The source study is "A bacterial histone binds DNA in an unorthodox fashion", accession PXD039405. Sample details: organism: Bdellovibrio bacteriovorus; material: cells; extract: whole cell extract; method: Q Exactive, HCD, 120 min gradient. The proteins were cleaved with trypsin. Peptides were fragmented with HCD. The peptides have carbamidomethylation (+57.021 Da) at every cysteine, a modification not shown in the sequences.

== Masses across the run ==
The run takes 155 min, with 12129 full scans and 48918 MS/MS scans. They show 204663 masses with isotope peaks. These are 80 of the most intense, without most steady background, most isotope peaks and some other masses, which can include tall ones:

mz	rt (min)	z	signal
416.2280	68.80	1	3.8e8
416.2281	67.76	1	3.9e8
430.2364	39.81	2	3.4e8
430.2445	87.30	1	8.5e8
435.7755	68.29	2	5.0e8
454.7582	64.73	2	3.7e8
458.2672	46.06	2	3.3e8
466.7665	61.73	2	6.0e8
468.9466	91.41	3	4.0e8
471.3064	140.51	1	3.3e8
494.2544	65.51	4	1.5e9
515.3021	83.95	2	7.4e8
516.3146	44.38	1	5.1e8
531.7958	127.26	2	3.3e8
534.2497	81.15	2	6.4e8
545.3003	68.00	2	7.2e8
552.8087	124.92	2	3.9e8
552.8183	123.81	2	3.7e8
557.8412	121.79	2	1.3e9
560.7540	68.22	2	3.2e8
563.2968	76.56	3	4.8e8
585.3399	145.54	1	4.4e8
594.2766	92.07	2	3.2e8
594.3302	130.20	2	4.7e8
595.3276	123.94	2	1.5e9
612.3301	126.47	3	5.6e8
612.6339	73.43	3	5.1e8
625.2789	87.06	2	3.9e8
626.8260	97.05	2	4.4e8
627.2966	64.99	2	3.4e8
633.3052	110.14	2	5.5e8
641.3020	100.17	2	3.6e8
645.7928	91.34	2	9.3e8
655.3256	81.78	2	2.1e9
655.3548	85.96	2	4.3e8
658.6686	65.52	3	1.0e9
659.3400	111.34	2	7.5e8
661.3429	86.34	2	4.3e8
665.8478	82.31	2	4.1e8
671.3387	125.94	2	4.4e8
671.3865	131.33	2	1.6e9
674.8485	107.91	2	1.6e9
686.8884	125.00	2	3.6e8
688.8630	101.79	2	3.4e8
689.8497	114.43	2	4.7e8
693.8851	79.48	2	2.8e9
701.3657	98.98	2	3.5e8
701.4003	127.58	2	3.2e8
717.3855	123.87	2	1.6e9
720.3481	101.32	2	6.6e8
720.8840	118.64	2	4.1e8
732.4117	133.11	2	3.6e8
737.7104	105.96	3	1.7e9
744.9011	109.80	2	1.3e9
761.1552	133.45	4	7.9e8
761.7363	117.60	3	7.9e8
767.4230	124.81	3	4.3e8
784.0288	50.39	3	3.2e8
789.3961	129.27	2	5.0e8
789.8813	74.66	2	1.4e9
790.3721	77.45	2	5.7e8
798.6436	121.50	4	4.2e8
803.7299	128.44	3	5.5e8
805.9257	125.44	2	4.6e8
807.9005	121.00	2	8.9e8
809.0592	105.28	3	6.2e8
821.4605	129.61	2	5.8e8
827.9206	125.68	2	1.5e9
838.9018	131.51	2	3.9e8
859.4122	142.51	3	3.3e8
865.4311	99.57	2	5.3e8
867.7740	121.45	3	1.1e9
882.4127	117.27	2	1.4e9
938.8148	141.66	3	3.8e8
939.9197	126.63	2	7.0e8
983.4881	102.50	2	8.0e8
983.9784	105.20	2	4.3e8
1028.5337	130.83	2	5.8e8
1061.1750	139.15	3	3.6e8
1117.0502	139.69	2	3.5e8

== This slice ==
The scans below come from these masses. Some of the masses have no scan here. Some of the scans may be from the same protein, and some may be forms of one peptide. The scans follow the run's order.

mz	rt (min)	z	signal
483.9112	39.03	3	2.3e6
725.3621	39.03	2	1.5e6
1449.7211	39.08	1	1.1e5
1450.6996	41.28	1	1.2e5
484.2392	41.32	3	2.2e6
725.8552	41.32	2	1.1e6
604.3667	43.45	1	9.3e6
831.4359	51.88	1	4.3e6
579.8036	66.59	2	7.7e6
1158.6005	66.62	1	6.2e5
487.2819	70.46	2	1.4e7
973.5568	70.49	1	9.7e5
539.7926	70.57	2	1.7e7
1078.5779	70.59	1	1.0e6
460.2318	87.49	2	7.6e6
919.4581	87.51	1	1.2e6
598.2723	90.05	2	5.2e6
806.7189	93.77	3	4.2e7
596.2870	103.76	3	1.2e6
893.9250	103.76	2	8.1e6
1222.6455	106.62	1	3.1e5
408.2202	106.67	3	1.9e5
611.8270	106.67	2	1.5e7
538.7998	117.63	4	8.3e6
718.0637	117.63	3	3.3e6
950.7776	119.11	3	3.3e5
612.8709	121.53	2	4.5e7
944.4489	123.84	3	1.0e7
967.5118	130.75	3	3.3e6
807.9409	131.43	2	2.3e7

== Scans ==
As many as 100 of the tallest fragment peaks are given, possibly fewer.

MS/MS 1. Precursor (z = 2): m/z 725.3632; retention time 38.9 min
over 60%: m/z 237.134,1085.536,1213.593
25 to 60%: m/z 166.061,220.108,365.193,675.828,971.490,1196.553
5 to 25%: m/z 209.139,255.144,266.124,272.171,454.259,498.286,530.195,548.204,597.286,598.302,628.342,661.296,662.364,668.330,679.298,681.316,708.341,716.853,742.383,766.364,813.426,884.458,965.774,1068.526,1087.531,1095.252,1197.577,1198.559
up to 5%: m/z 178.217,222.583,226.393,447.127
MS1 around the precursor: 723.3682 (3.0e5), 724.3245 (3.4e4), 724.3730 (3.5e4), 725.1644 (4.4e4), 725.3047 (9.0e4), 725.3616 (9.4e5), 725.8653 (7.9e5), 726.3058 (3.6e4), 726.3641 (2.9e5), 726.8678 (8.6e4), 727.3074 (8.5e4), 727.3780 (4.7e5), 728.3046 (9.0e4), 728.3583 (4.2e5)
Fragment assignments: 272.171 (y(2) +PR), 628.342 (y(6)), 742.383 (y(7) +N), 813.426 (y(8) +A), 884.458 (y(9) +A), 971.490 (y(10) +S), 1085.536 (y(11) +N), 1213.593 (y(12) +Q), 675.828 (y(13) 2+ +H), 237.134 (b(2) +VH), 365.193 (b(3) +Q), 708.341 (b(7)), 255.144 (y(2)-NH3), 209.139 (a(2)), 716.853 (precursor-NH3 2+), 266.124 (int. HQ)
First choice: VHQNSAANGGELPR 99%

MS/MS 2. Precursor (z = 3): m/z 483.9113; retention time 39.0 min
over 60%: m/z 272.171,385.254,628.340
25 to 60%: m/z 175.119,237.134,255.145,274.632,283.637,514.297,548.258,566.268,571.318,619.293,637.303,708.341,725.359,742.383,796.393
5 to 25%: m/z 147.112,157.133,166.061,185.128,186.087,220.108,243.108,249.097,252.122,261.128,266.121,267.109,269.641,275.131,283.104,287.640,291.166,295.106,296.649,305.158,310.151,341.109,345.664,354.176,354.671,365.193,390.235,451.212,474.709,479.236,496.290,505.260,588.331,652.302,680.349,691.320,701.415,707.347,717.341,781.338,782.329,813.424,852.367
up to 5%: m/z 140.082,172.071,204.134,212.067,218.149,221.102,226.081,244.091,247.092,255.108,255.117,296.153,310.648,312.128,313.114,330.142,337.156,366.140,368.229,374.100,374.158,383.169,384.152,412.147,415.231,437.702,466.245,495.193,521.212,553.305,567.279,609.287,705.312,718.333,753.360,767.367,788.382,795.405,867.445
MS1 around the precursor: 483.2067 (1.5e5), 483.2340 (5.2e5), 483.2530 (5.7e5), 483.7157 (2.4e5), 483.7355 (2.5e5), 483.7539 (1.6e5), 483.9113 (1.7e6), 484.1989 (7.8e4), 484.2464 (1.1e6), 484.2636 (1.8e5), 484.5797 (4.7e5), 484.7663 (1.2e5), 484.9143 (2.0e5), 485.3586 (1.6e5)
Same neutral mass as scan 1, in a different charge state and at about the same time. The peaks in common include scan 1's b(2), b(3), b(7), y(2), y(6), y(7) and y(8).
Fragment assignments: 175.119 (y(1) +R), 272.171 (y(2) +P), 385.254 (y(3) +L), 514.297 (y(4) +E), 571.318 (y(5) +G), 628.340 (y(6) +G), 742.383 (y(7) +N), 813.424 (y(8) +A), 237.134 (b(2) +VH), 365.193 (b(3) +Q), 479.236 (b(4) +N), 566.268 (b(5) +S), 283.637 (b(5) 2+), 637.303 (b(6) +A), 708.341 (b(7) +A), 354.671 (b(7) 2+), 255.145 (y(2)-NH3), 368.229 (y(3)-NH3), 496.290 (y(4)-H2O), 553.305 (y(5)-H2O), 725.359 (y(7)-NH3), 795.405 (y(8)-H2O), 796.393 (y(8)-NH3), 548.258 (b(5)-H2O), 274.632 (b(5)-H2O 2+), 619.293 (b(6)-H2O), 310.151 (b(6)-H2O 2+), 691.320 (b(7)-NH3), 680.349 (a(7)), 172.071 (int. NG), 186.087 (int. AN), 226.081 (int. GGE-H2O), 243.108 (int. QN), 244.091 (int. GGE), 312.128 (int. QNS-H2O), 330.142 (int. QNS)
First choice: VHQNSAANGGELPR 99%

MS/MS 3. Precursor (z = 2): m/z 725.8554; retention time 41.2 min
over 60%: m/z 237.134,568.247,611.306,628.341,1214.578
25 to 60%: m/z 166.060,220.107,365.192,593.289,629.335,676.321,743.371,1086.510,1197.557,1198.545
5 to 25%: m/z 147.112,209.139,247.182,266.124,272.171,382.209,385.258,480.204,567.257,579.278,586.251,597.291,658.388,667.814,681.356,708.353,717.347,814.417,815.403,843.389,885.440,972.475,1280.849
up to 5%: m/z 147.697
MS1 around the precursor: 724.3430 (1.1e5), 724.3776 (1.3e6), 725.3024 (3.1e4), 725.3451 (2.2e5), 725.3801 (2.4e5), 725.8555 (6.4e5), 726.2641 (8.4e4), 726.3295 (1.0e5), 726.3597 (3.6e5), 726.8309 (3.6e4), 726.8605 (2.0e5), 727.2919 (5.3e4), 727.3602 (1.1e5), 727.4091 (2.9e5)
Relative to scan 2, this peptide measures about 0.98 Da heavier. The peaks in common include scan 2's b(2), b(3), b(7), y(2), y(3) and y(6). Moved by the same mass: that scan's y(7) to 743.371, y(8) to 814.417.
Fragment assignments: 272.171 (y(2) +PR), 385.258 (y(3) +L), 628.341 (y(6) +GGE), 743.371 (y(7) +N[+0.9840]), 814.417 (y(8) +A), 885.440 (y(9) +A), 972.475 (y(10) +S), 1086.510 (y(11) +N), 1214.578 (y(12) +Q), 676.321 (y(13) 2+ +H), 237.134 (b(2) +VH), 365.192 (b(3) +Q), 708.353 (b(7)), 611.306 (y(6)-NH3), 1197.557 (y(12)-NH3), 667.814 (y(13)-NH3 2+), 209.139 (a(2)), 717.347 (precursor-NH3 2+), 266.124 (int. HQ)
First choice: VHQNSAAN[+0.9840]GGELPR 98%

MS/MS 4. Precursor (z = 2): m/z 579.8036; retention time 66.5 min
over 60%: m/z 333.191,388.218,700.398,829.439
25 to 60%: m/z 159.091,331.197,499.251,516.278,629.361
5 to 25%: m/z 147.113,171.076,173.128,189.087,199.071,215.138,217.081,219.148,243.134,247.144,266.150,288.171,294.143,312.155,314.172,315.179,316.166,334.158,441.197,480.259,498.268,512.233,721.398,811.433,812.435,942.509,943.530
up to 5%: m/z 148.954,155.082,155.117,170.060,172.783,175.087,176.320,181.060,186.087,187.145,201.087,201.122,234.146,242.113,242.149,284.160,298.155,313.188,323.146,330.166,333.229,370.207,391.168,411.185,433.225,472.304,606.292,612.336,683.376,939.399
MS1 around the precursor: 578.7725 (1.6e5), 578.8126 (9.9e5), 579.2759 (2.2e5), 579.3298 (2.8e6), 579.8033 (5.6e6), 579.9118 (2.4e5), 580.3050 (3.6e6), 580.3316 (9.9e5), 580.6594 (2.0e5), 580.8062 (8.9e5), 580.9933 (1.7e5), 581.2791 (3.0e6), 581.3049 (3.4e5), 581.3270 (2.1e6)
Fragment assignments: 147.113 (y(1) +K), 234.146 (y(2) +S), 331.197 (y(3) +P), 388.218 (y(4) +G), 516.278 (y(5) +Q), 629.361 (y(6) +L), 700.398 (y(7) +A), 829.439 (y(8) +E), 217.081 (b(2) +ES), 330.166 (b(3) +L), 313.188 (y(3)-H2O), 314.172 (y(3)-NH3), 370.207 (y(4)-H2O), 498.268 (y(5)-H2O), 499.251 (y(5)-NH3), 612.336 (y(6)-NH3), 683.376 (y(7)-NH3), 811.433 (y(8)-H2O), 199.071 (b(2)-H2O), 312.155 (b(3)-H2O), 441.197 (b(4)-H2O), 512.233 (b(5)-H2O), 189.087 (a(2)), 155.082 (int. GP), 173.128 (int. SL-CO), 186.087 (int. QG), 201.087 (int. EA), 201.122 (int. SL), 215.138 (int. LE-CO), 242.113 (int. GPS), 242.149 (int. LQ), 243.134 (int. LE)
First choice: ESLEALQGPSK 99%

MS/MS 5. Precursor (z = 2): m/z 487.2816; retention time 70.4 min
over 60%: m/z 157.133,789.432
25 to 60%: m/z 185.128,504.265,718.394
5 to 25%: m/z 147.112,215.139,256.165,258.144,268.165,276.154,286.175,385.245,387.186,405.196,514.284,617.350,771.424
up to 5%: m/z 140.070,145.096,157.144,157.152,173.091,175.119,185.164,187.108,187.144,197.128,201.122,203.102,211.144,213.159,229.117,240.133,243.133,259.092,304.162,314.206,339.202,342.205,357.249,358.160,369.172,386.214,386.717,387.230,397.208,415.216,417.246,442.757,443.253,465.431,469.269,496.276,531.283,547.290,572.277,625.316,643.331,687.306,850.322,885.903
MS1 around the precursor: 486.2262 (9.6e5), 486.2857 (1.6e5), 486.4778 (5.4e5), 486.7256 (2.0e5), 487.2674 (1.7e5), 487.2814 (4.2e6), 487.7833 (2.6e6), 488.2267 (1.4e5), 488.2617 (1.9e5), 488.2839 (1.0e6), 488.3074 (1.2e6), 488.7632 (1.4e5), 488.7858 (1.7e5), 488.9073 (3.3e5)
Fragment assignments: 147.112 (y(1) +K), 276.154 (y(2) +E), 405.196 (y(3) +E), 504.265 (y(4) +V), 617.350 (y(5) +L), 718.394 (y(6) +T), 789.432 (y(7) +A), 185.128 (b(2) +AL), 256.165 (b(3) +A), 258.144 (y(2)-H2O), 387.186 (y(3)-H2O), 771.424 (y(7)-H2O), 386.214 (y(7)-H2O 2+), 442.757 (y(8)-H2O 2+), 443.253 (y(8)-NH3 2+), 339.202 (b(4)-H2O), 157.133 (a(2)), 145.096 (int. AT-CO), 173.091 (int. AT), 185.164 (int. LV-CO), 187.144 (int. TL-CO), 197.128 (int. TL-H2O), 201.122 (int. VE-CO), 213.159 (int. LV), 215.139 (int. TL), 229.117 (int. VE), 259.092 (int. EE), 268.165 (int. LAT-H2O), 286.175 (int. LAT), 314.206 (int. TLV), 358.160 (int. VEE), 385.245 (int. ATLV)
First choice: ALATLVEEK 99%

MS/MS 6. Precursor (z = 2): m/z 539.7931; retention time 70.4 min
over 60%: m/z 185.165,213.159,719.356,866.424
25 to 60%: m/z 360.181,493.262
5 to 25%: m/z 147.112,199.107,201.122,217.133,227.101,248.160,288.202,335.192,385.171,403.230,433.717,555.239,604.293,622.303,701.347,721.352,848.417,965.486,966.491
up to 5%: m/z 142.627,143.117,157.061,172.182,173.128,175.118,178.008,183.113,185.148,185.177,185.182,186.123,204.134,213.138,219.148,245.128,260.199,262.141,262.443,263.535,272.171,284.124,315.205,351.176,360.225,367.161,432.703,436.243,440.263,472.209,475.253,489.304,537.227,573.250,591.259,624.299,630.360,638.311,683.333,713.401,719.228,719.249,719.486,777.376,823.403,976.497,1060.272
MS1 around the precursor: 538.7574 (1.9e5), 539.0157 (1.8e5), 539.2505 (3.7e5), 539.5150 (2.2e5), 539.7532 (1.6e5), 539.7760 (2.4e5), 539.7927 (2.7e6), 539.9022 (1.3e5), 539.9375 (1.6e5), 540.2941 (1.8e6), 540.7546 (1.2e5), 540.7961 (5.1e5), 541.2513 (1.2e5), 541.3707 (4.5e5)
Fragment assignments: 147.112 (y(1) +K), 248.160 (y(2) +T), 335.192 (y(3) +S), 436.243 (y(4) +T), 493.262 (y(5) +G), 622.303 (y(6) +E), 719.356 (y(7) +P), 360.181 (y(7) 2+), 866.424 (y(8) +F), 433.717 (y(8) 2+), 965.486 (y(9) +V), 213.159 (b(2) +IV), 360.225 (b(3) +F), 475.253 (y(5)-H2O), 604.293 (y(6)-H2O), 701.347 (y(7)-H2O), 351.176 (y(7)-H2O 2+), 848.417 (y(8)-H2O), 185.165 (a(2)), 199.107 (int. PE-CO), 217.133 (int. FP-CO), 227.101 (int. PE), 245.128 (int. FP), 284.124 (int. PEG), 385.171 (int. PEGT), 573.250 (int. PEGTST), 966.491 (y(9) M+1)
First choice: IVFPEGTSTK 99%

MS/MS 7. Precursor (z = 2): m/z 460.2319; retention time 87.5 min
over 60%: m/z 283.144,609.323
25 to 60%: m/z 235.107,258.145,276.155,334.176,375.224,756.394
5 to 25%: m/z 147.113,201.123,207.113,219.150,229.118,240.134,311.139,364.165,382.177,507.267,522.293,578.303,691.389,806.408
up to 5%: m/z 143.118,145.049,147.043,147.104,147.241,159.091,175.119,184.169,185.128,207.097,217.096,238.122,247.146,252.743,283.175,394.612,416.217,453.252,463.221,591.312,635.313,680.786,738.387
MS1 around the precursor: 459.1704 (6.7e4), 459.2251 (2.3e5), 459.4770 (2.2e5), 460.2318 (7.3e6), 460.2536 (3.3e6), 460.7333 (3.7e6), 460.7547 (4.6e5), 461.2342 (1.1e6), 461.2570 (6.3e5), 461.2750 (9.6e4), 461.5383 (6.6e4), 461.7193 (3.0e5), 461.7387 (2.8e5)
Fragment assignments: 147.113 (y(1) +K), 276.155 (y(2) +E), 375.224 (y(3) +V), 522.293 (y(4) +F), 609.323 (y(5) +S), 756.394 (y(6) +F), 311.139 (b(2) +YF), 258.145 (y(2)-H2O), 591.312 (y(5)-H2O), 738.387 (y(6)-H2O), 283.144 (a(2)), 201.123 (int. VE-CO), 207.113 (int. FS-CO), 217.096 (int. FS-H2O), 219.150 (int. FV-CO), 229.118 (int. VE), 235.107 (int. FS), 247.146 (int. FV), 334.176 (int. SFV), 364.165 (int. FSF-H2O), 382.177 (int. FSF), 463.221 (int. SFVE)
First choice: YFSFVEK 99%

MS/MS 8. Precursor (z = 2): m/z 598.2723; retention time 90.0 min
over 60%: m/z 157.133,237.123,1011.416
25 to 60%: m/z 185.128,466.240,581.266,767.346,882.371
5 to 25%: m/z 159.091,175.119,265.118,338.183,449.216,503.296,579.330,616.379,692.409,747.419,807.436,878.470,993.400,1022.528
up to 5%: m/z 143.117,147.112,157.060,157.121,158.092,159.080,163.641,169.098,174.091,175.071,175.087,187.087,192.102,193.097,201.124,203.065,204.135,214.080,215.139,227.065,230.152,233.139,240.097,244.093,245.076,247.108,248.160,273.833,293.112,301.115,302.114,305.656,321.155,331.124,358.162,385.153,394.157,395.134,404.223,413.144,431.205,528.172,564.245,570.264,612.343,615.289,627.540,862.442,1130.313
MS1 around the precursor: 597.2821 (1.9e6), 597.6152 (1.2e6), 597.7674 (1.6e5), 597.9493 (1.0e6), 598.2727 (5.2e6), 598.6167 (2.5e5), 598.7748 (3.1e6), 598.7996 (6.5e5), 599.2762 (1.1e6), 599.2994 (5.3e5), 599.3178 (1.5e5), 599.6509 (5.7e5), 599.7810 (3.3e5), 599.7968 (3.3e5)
Fragment assignments: 175.119 (y(1) +R), 338.183 (y(2) +Y), 466.240 (y(3) +Q), 581.266 (y(4) +D), 767.346 (y(5) +W), 882.371 (y(6) +D), 1011.416 (y(7) +E), 185.128 (b(2) +AI), 158.092 (y(1)-NH3), 321.155 (y(2)-NH3), 449.216 (y(3)-NH3), 564.245 (y(4)-NH3), 993.400 (y(7)-H2O), 157.133 (a(2)), 227.065 (int. ED-H2O), 244.093 (int. DQ), 245.076 (int. ED), 302.114 (int. DW), 358.162 (int. IED), 159.091 (W immonium)
First choice: AIEDWDQYR 99%

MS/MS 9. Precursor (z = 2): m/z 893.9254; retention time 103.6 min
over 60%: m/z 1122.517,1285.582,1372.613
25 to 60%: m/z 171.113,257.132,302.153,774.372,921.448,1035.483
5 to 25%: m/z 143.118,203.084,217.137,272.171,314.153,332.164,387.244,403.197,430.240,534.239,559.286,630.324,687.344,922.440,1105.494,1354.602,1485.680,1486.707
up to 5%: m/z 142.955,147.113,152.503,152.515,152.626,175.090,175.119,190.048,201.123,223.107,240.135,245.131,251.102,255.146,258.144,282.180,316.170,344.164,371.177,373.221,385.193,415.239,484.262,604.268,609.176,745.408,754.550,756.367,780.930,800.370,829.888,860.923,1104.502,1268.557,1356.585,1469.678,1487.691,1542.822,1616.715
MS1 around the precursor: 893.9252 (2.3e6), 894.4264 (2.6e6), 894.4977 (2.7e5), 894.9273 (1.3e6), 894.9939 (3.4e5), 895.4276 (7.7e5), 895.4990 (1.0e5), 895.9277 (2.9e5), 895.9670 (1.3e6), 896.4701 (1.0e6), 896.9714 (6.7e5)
Fragment assignments: 175.119 (y(1) +R), 272.171 (y(2) +P), 373.221 (y(3) +T), 430.240 (y(4) +G), 559.286 (y(5) +E), 630.324 (y(6) +A), 687.344 (y(7) +G), 774.372 (y(8) +S), 921.448 (y(9) +F), 1035.483 (y(10) +N), 1122.517 (y(11) +S), 1285.582 (y(12) +Y), 1372.613 (y(13) +S), 1485.680 (y(14) +L), 1616.715 (y(15) +M), 171.113 (b(2) +VA), 302.153 (b(3) +M), 415.239 (b(4) +L), 255.146 (y(2)-NH3), 756.367 (y(8)-H2O), 1104.502 (y(11)-H2O), 1105.494 (y(11)-NH3), 1268.557 (y(12)-NH3), 1354.602 (y(13)-H2O), 800.370 (y(15)-NH3 2+), 484.262 (b(5)-H2O), 143.118 (a(2)), 387.244 (a(4)), 175.090 (int. AM-CO), 201.123 (int. LS), 203.084 (int. AM), 217.137 (int. ML-CO), 223.107 (int. SY-CO), 245.131 (int. ML), 251.102 (int. SY), 314.153 (int. MLS-H2O), 316.170 (int. AML), 332.164 (int. MLS)
First choice: VAMLSYSNFSGAEGTPR 99%

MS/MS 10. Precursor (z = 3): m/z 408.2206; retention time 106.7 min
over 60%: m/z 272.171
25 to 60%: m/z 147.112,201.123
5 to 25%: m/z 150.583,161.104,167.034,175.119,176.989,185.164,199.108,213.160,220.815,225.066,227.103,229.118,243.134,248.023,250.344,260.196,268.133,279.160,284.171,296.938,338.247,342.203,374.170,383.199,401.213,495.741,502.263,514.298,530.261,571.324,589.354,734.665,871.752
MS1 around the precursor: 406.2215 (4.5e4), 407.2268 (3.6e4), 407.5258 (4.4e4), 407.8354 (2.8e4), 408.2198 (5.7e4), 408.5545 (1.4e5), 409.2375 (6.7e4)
Fragment assignments: 175.119 (y(1) +R), 272.171 (y(2) +P), 401.213 (y(3) +E), 514.298 (y(4) +I), 571.324 (y(5) +G), 213.160 (b(2) +IV), 342.203 (b(3) +E), 383.199 (y(3)-H2O), 185.164 (a(2))
First choice: IVEYFGIEPR 99%

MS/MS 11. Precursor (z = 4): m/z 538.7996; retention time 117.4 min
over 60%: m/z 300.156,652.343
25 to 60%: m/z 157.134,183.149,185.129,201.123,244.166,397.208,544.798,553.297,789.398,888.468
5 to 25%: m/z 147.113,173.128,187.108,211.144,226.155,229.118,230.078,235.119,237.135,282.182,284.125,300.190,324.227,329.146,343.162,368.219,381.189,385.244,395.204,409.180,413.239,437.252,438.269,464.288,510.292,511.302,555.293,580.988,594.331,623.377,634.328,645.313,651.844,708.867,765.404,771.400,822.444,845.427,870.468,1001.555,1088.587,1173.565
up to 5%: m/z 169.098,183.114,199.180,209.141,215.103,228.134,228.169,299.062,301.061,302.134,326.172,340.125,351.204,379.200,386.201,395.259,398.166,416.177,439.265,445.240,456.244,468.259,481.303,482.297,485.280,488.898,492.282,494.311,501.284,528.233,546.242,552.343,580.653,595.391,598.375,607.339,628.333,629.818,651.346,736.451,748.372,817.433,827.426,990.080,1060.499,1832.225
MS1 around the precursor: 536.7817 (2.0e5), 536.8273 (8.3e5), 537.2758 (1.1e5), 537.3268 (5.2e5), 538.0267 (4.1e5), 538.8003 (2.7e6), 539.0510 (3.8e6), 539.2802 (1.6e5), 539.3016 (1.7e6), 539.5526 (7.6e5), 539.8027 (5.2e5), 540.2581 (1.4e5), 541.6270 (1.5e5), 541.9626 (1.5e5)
Fragment assignments: 147.113 (y(1) +K), 244.166 (y(2) +P), 468.259 (y(4) +SH), 555.293 (y(5) +S), 652.343 (y(6) +P), 789.398 (y(7) +H), 395.204 (y(7) 2+), 888.468 (y(8) +V), 1001.555 (y(9) +I), 501.284 (y(9) 2+), 1088.587 (y(10) +S), 544.798 (y(10) 2+), 594.331 (y(11) 2+ +V), 651.844 (y(12) 2+ +D), 708.867 (y(13) 2+ +N), 765.404 (y(14) 2+ +L), 580.653 (y(16) 3+ +PL), 185.129 (b(2) +AL), 300.156 (b(3) +D), 413.239 (b(4) +I), 510.292 (b(5) +P), 623.377 (b(6) +L), 226.155 (y(2)-H2O), 634.328 (y(6)-H2O), 386.201 (y(7)-H2O 2+), 492.282 (b(5)-H2O), 157.134 (a(2)), 385.244 (a(4)), 482.297 (a(5)), 169.098 (int. VS-H2O), 173.128 (int. SI-CO), 183.114 (int. SI-H2O), 183.149 (int. IP-CO), 187.108 (int. VS), 201.123 (int. SI), 209.141 (int. VH-CO), 211.144 (int. IP), 215.103 (int. DV), 228.134 (int. LN), 229.118 (int. LD), 230.078 (int. ND), 235.119 (int. HP), 237.135 (int. VH), 282.182 (int. VSI-H2O), 284.125 (int. DVS-H2O), 300.190 (int. VSI), 302.134 (int. DVS), 324.227 (int. IPL), 326.172 (int. DIP), 329.146 (int. NDV), 343.162 (int. LND), 409.180 (int. HPSS), 416.177 (int. NDVS), 437.252 (int. SIVH), 438.269 (int. PLLN), 456.244 (int. LLND), 553.297 (int. PLLND)
First choice: ALDIPLLNDVSIVHPSSHPK 99%

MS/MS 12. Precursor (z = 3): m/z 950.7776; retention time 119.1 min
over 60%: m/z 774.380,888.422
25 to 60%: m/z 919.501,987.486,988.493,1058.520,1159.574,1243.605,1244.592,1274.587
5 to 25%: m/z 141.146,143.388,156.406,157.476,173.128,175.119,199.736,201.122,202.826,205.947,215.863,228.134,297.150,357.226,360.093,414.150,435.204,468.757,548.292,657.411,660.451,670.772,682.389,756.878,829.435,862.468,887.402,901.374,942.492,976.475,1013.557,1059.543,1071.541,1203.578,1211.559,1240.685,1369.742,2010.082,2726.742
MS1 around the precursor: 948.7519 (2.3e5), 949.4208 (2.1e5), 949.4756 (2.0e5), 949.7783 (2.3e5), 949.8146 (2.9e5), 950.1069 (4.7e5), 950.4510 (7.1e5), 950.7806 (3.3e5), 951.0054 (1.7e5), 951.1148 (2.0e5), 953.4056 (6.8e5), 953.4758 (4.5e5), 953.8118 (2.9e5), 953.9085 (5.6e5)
Fragment assignments: 175.119 (y(1) +R), 435.204 (y(3) +ME), 548.292 (y(4) +I), 774.380 (y(6) +PE), 888.422 (y(7) +N), 987.486 (y(8) +V), 1058.520 (y(9) +A), 1159.574 (y(10) +T), 1274.587 (y(11) +D), 201.122 (b(2) +SL), 357.226 (b(3) +R), 682.389 (b(6) +PDL), 829.435 (b(7) +M[+15.9949]), 942.492 (b(8) +I), 1071.541 (b(9) +E), 1243.605 (b(11) +GD), 887.402 (b(16)-NH3 2+), 173.128 (a(2)), 988.493 (y(8) M+1)
First choice: SLRPDLM[+15.9949]IEGDMQ[+0.9840]ADTAVNPEIMER via the M+2 peak 75%; else SLRPDLM[+15.9949]IEGDMQADTAVNPEIMER via the M+3 peak 15%
A deamidated peptide is hard to tell from a heavier isotope of the unmodified one.

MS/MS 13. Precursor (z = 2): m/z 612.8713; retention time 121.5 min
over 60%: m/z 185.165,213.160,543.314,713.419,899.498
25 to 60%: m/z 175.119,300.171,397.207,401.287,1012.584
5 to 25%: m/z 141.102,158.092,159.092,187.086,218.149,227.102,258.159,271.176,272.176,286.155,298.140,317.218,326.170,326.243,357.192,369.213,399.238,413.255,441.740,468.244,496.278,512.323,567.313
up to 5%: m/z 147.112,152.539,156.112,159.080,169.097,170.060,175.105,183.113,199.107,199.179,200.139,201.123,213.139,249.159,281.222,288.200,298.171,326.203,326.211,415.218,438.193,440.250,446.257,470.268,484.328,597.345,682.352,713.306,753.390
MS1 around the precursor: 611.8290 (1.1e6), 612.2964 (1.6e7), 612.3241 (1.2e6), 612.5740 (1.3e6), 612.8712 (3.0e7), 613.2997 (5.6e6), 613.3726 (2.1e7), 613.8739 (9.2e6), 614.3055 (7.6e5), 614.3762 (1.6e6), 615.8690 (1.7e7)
Fragment assignments: 147.112 (y(1) +K), 218.149 (y(2) +A), 317.218 (y(3) +V), 446.257 (y(4) +E), 543.314 (y(5) +P), 713.419 (y(7) +VA), 899.498 (y(8) +W), 1012.584 (y(9) +L), 213.160 (b(2) +VL), 326.243 (b(3) +L), 512.323 (b(4) +W), 200.139 (y(2)-H2O), 201.123 (y(2)-NH3), 441.740 (y(8)-NH3 2+), 185.165 (a(2)), 484.328 (a(4)), 141.102 (int. AP-CO), 169.097 (int. AP), 199.107 (int. PE-CO), 227.102 (int. PE), 258.159 (int. WV-CO), 272.176 (int. LW-CO), 286.155 (int. WV), 298.140 (int. APE), 300.171 (int. LW), 326.170 (int. PEV), 357.192 (int. WVA), 397.207 (int. VAPE), 399.238 (int. LWV), 413.255 (int. LLW), 159.092 (W immonium)
First choice: VLLWVAPEVAK 99%

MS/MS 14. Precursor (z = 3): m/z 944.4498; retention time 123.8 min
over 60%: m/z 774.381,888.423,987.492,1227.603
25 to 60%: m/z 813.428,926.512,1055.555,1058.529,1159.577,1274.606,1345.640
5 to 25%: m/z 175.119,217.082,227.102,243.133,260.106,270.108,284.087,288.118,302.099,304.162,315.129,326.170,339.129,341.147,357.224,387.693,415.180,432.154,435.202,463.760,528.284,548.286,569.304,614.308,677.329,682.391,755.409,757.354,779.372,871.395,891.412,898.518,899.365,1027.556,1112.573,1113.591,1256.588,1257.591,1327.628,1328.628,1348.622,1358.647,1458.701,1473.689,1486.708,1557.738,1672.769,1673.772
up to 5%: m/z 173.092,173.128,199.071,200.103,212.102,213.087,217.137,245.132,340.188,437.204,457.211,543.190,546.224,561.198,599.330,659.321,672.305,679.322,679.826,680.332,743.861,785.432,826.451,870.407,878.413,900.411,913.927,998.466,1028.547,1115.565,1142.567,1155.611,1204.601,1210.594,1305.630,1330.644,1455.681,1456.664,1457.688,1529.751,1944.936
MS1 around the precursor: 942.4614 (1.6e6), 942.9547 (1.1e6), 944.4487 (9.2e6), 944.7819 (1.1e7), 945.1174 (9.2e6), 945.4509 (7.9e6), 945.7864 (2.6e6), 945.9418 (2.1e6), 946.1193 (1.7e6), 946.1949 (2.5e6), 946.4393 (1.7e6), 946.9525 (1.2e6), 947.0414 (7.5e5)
Fragment assignments: 175.119 (y(1) +R), 304.162 (y(2) +E), 435.202 (y(3) +M), 548.286 (y(4) +I), 677.329 (y(5) +E), 774.381 (y(6) +P), 387.693 (y(6) 2+), 888.423 (y(7) +N), 987.492 (y(8) +V), 1058.529 (y(9) +A), 1159.577 (y(10) +T), 1274.606 (y(11) +D), 1345.640 (y(12) +A), 1473.689 (y(13) +Q), 357.224 (b(3) +SLR), 569.304 (b(5) +PD), 682.391 (b(6) +L), 813.428 (b(7) +M), 926.512 (b(8) +I), 463.760 (b(8) 2+), 1055.555 (b(9) +E), 528.284 (b(9) 2+), 1112.573 (b(10) +G), 1227.603 (b(11) +D), 614.308 (b(11) 2+), 1358.647 (b(12) +M), 679.826 (b(12) 2+), 1486.708 (b(13) +Q), 743.861 (b(13) 2+), 1557.738 (b(14) +A), 779.372 (b(14) 2+), 1672.769 (b(15) +D), 659.321 (y(5)-H2O), 757.354 (y(6)-NH3), 870.407 (y(7)-H2O), 871.395 (y(7)-NH3), 1256.588 (y(11)-H2O), 1327.628 (y(12)-H2O), 1455.681 (y(13)-H2O), 1456.664 (y(13)-NH3), 878.413 (b(16)-H2O 2+), 913.927 (b(17)-H2O 2+), 173.128 (a(2)), 785.432 (a(7)), 898.518 (a(8)), 1027.556 (a(9)), 1330.644 (a(12)), 1458.701 (a(13)), 1529.751 (a(14)), 173.092 (int. TA), 199.071 (int. DT-H2O), 200.103 (int. QA), 212.102 (int. NP), 213.087 (int. PD), 217.082 (int. DT), 217.137 (int. LM-CO), 227.102 (int. PE), 243.133 (int. IE), 245.132 (int. LM), 260.106 (int. MQ), 270.108 (int. ADT-H2O), 284.087 (int. EGD-H2O), 288.118 (int. ADT), 302.099 (int. EGD), 315.129 (int. QAD), 326.170 (int. PDL), 340.188 (int. PEI), 341.147 (int. NPE), 415.180 (int. IEGD), 432.154 (int. GDMQ), 457.211 (int. PDLM), 680.332 (b(12) 2+ M+1), 1257.591 (y(11)-H2O M+1), 1328.628 (y(12)-H2O M+1), 1673.772 (b(15) M+1)
First choice: SLRPDLMIEGDMQADTAVNPEIMER 99%

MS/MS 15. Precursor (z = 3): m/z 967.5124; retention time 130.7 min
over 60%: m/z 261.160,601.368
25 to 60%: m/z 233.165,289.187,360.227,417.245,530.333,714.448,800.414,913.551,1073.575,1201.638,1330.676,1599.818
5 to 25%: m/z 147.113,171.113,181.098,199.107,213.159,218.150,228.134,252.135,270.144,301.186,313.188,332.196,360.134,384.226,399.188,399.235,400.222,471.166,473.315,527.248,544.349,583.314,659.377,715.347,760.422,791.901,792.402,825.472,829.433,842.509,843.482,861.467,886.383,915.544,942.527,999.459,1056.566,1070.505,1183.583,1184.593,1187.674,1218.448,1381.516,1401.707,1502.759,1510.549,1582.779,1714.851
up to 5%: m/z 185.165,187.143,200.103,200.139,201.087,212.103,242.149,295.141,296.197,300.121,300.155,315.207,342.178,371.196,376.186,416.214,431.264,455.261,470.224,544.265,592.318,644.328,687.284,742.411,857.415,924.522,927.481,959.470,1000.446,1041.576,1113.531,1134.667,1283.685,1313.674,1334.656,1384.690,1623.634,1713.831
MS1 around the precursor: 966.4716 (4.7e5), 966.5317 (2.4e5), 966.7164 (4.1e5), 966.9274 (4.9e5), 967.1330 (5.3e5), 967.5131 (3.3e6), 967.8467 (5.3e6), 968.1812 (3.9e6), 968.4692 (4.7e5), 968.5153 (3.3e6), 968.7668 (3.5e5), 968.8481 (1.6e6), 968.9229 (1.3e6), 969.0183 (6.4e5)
Fragment assignments: 147.113 (y(1) +K), 218.150 (y(2) +A), 289.187 (y(3) +A), 417.245 (y(4) +Q), 530.333 (y(5) +L), 601.368 (y(6) +A), 301.186 (y(6) 2+), 714.448 (y(7) +I), 842.509 (y(8) +Q), 913.551 (y(9) +A), 1073.575 (y(10) +C), 1201.638 (y(11) +Q), 1330.676 (y(12) +E), 1401.707 (y(13) +A), 1502.759 (y(14) +T), 1599.818 (y(15) +P), 800.414 (y(15) 2+), 261.160 (b(2) +FL), 360.227 (b(3) +V), 473.315 (b(4) +L), 544.349 (b(5) +A), 659.377 (b(6) +D), 760.422 (b(7) +T), 861.467 (b(8) +T), 1187.674 (b(11) +VNL), 200.139 (y(2)-H2O), 399.235 (y(4)-H2O), 400.222 (y(4)-NH3), 825.472 (y(8)-NH3), 1384.690 (y(13)-NH3), 1582.779 (y(15)-NH3), 791.901 (y(15)-NH3 2+), 742.411 (b(7)-H2O), 942.527 (b(9)-H2O), 1056.566 (b(10)-H2O), 1283.685 (b(12)-H2O), 233.165 (a(2)), 171.113 (int. PT-CO), 181.098 (int. PT-H2O), 185.165 (int. LV-CO), 199.107 (int. PT), 200.103 (int. AQ), 201.087 (int. AE), 212.103 (int. NP), 213.159 (int. LV), 228.134 (int. NL), 242.149 (int. QI), 252.135 (int. PTA-H2O), 270.144 (int. PTA), 300.155 (int. LAD), 313.188 (int. AQI), 342.178 (int. NLN), 360.134 (int. QCA), 384.226 (int. AQIA), 399.188 (int. PTAE), 416.214 (int. TTVN), 527.248 (int. PTAEQ), 792.402 (y(15)-NH3 2+ M+1)
First choice: FLVLADTTVNLNPTAEQCAQIALQAAK 99%

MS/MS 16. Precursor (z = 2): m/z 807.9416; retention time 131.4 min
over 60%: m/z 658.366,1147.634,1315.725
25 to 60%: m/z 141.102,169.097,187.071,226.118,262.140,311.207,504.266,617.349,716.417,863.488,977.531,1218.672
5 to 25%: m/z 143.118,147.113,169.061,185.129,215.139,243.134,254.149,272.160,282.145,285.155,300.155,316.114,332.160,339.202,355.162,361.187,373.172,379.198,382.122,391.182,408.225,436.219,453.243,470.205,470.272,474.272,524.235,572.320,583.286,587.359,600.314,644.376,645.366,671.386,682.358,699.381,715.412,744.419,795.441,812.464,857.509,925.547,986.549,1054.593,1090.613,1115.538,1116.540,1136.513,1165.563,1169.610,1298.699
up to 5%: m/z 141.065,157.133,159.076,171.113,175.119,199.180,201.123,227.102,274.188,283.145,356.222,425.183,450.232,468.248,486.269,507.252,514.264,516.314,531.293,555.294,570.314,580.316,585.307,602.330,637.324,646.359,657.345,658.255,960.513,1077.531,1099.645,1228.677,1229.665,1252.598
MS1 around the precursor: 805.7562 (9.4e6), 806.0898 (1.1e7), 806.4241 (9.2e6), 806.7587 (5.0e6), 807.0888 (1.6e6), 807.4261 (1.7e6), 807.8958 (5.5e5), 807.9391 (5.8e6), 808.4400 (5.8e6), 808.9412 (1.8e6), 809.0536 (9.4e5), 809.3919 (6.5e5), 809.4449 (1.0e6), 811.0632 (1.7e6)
Fragment assignments: 147.113 (y(1) +K), 262.140 (y(2) +D), 391.182 (y(3) +E), 504.266 (y(4) +L), 617.349 (y(5) +L), 716.417 (y(6) +V), 863.488 (y(7) +F), 977.531 (y(8) +N), 1090.613 (y(9) +L), 1147.634 (y(10) +G), 1218.672 (y(11) +A), 1315.725 (y(12) +P), 658.366 (y(12) 2+), 187.071 (b(2) +EG), 300.155 (b(3) +I), 468.248 (b(5) +PA), 373.172 (y(3)-H2O), 1298.699 (y(12)-NH3), 169.061 (b(2)-H2O), 282.145 (b(3)-H2O), 379.198 (b(4)-H2O), 450.232 (b(5)-H2O), 507.252 (b(6)-H2O), 159.076 (a(2)), 272.160 (a(3)), 141.102 (int. PA-CO), 143.118 (int. GI-CO), 169.097 (int. PA), 171.113 (int. GI), 215.139 (int. LE-CO), 226.118 (int. PAG), 243.134 (int. LE), 285.155 (int. GLN), 339.202 (int. GIPA), 361.187 (int. NFV), 453.243 (int. PAGLN), 474.272 (int. LNFV), 600.314 (int. PAGLNF)
First choice: EGIPAGLNFVLLEDK 99%

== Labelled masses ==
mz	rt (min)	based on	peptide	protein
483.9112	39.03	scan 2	VHQNSAANGGELPR	mdh
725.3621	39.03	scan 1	VHQNSAANGGELPR	mdh
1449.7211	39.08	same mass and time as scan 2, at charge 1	VHQNSAANGGELPR	mdh
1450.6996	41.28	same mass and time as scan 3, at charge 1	VHQNSAAN[+0.9840]GGELPR	mdh
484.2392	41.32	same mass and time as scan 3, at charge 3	VHQNSAAN[+0.9840]GGELPR	mdh
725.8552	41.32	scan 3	VHQNSAAN[+0.9840]GGELPR	mdh
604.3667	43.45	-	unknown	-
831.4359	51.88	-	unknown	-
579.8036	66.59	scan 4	ESLEALQGPSK	mdh
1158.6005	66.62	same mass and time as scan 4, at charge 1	ESLEALQGPSK	mdh
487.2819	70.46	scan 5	ALATLVEEK	mdh
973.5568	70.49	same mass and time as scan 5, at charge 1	ALATLVEEK	mdh
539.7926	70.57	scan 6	IVFPEGTSTK	mdh
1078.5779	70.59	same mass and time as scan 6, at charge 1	IVFPEGTSTK	mdh
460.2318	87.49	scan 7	YFSFVEK	mdh
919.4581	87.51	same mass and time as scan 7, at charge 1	YFSFVEK	mdh
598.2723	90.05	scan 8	AIEDWDQYR	mdh
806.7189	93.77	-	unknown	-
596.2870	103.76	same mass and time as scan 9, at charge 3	VAMLSYSNFSGAEGTPR	mdh
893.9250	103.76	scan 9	VAMLSYSNFSGAEGTPR	mdh
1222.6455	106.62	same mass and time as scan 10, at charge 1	IVEYFGIEPR	mdh
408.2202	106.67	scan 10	IVEYFGIEPR	mdh
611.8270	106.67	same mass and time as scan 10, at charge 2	IVEYFGIEPR	mdh
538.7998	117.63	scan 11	ALDIPLLNDVSIVHPSSHPK	mdh
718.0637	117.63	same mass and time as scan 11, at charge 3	ALDIPLLNDVSIVHPSSHPK	mdh
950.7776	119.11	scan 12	SLRPDLM[+15.9949]IEGDMQ[+0.9840]ADTAVNPEIMER via the M+2 peak (uncertain)	mdh
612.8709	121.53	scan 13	VLLWVAPEVAK	mdh
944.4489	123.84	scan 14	SLRPDLMIEGDMQADTAVNPEIMER	mdh
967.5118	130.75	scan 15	FLVLADTTVNLNPTAEQCAQIALQAAK	mdh
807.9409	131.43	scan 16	EGIPAGLNFVLLEDK	mdh

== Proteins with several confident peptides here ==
- Scans 1, 2, 3, 4, 5, 6, 7, 8, 9, 10, 11, 12, 13, 14, 15 and 16: 13 peptides of Malate dehydrogenase (mdh, Q6MM15). These scans cover residues 277-287, 298-317, 327-350, 354-362, 381-407, 469-537 and 548-572 of its 657 residues.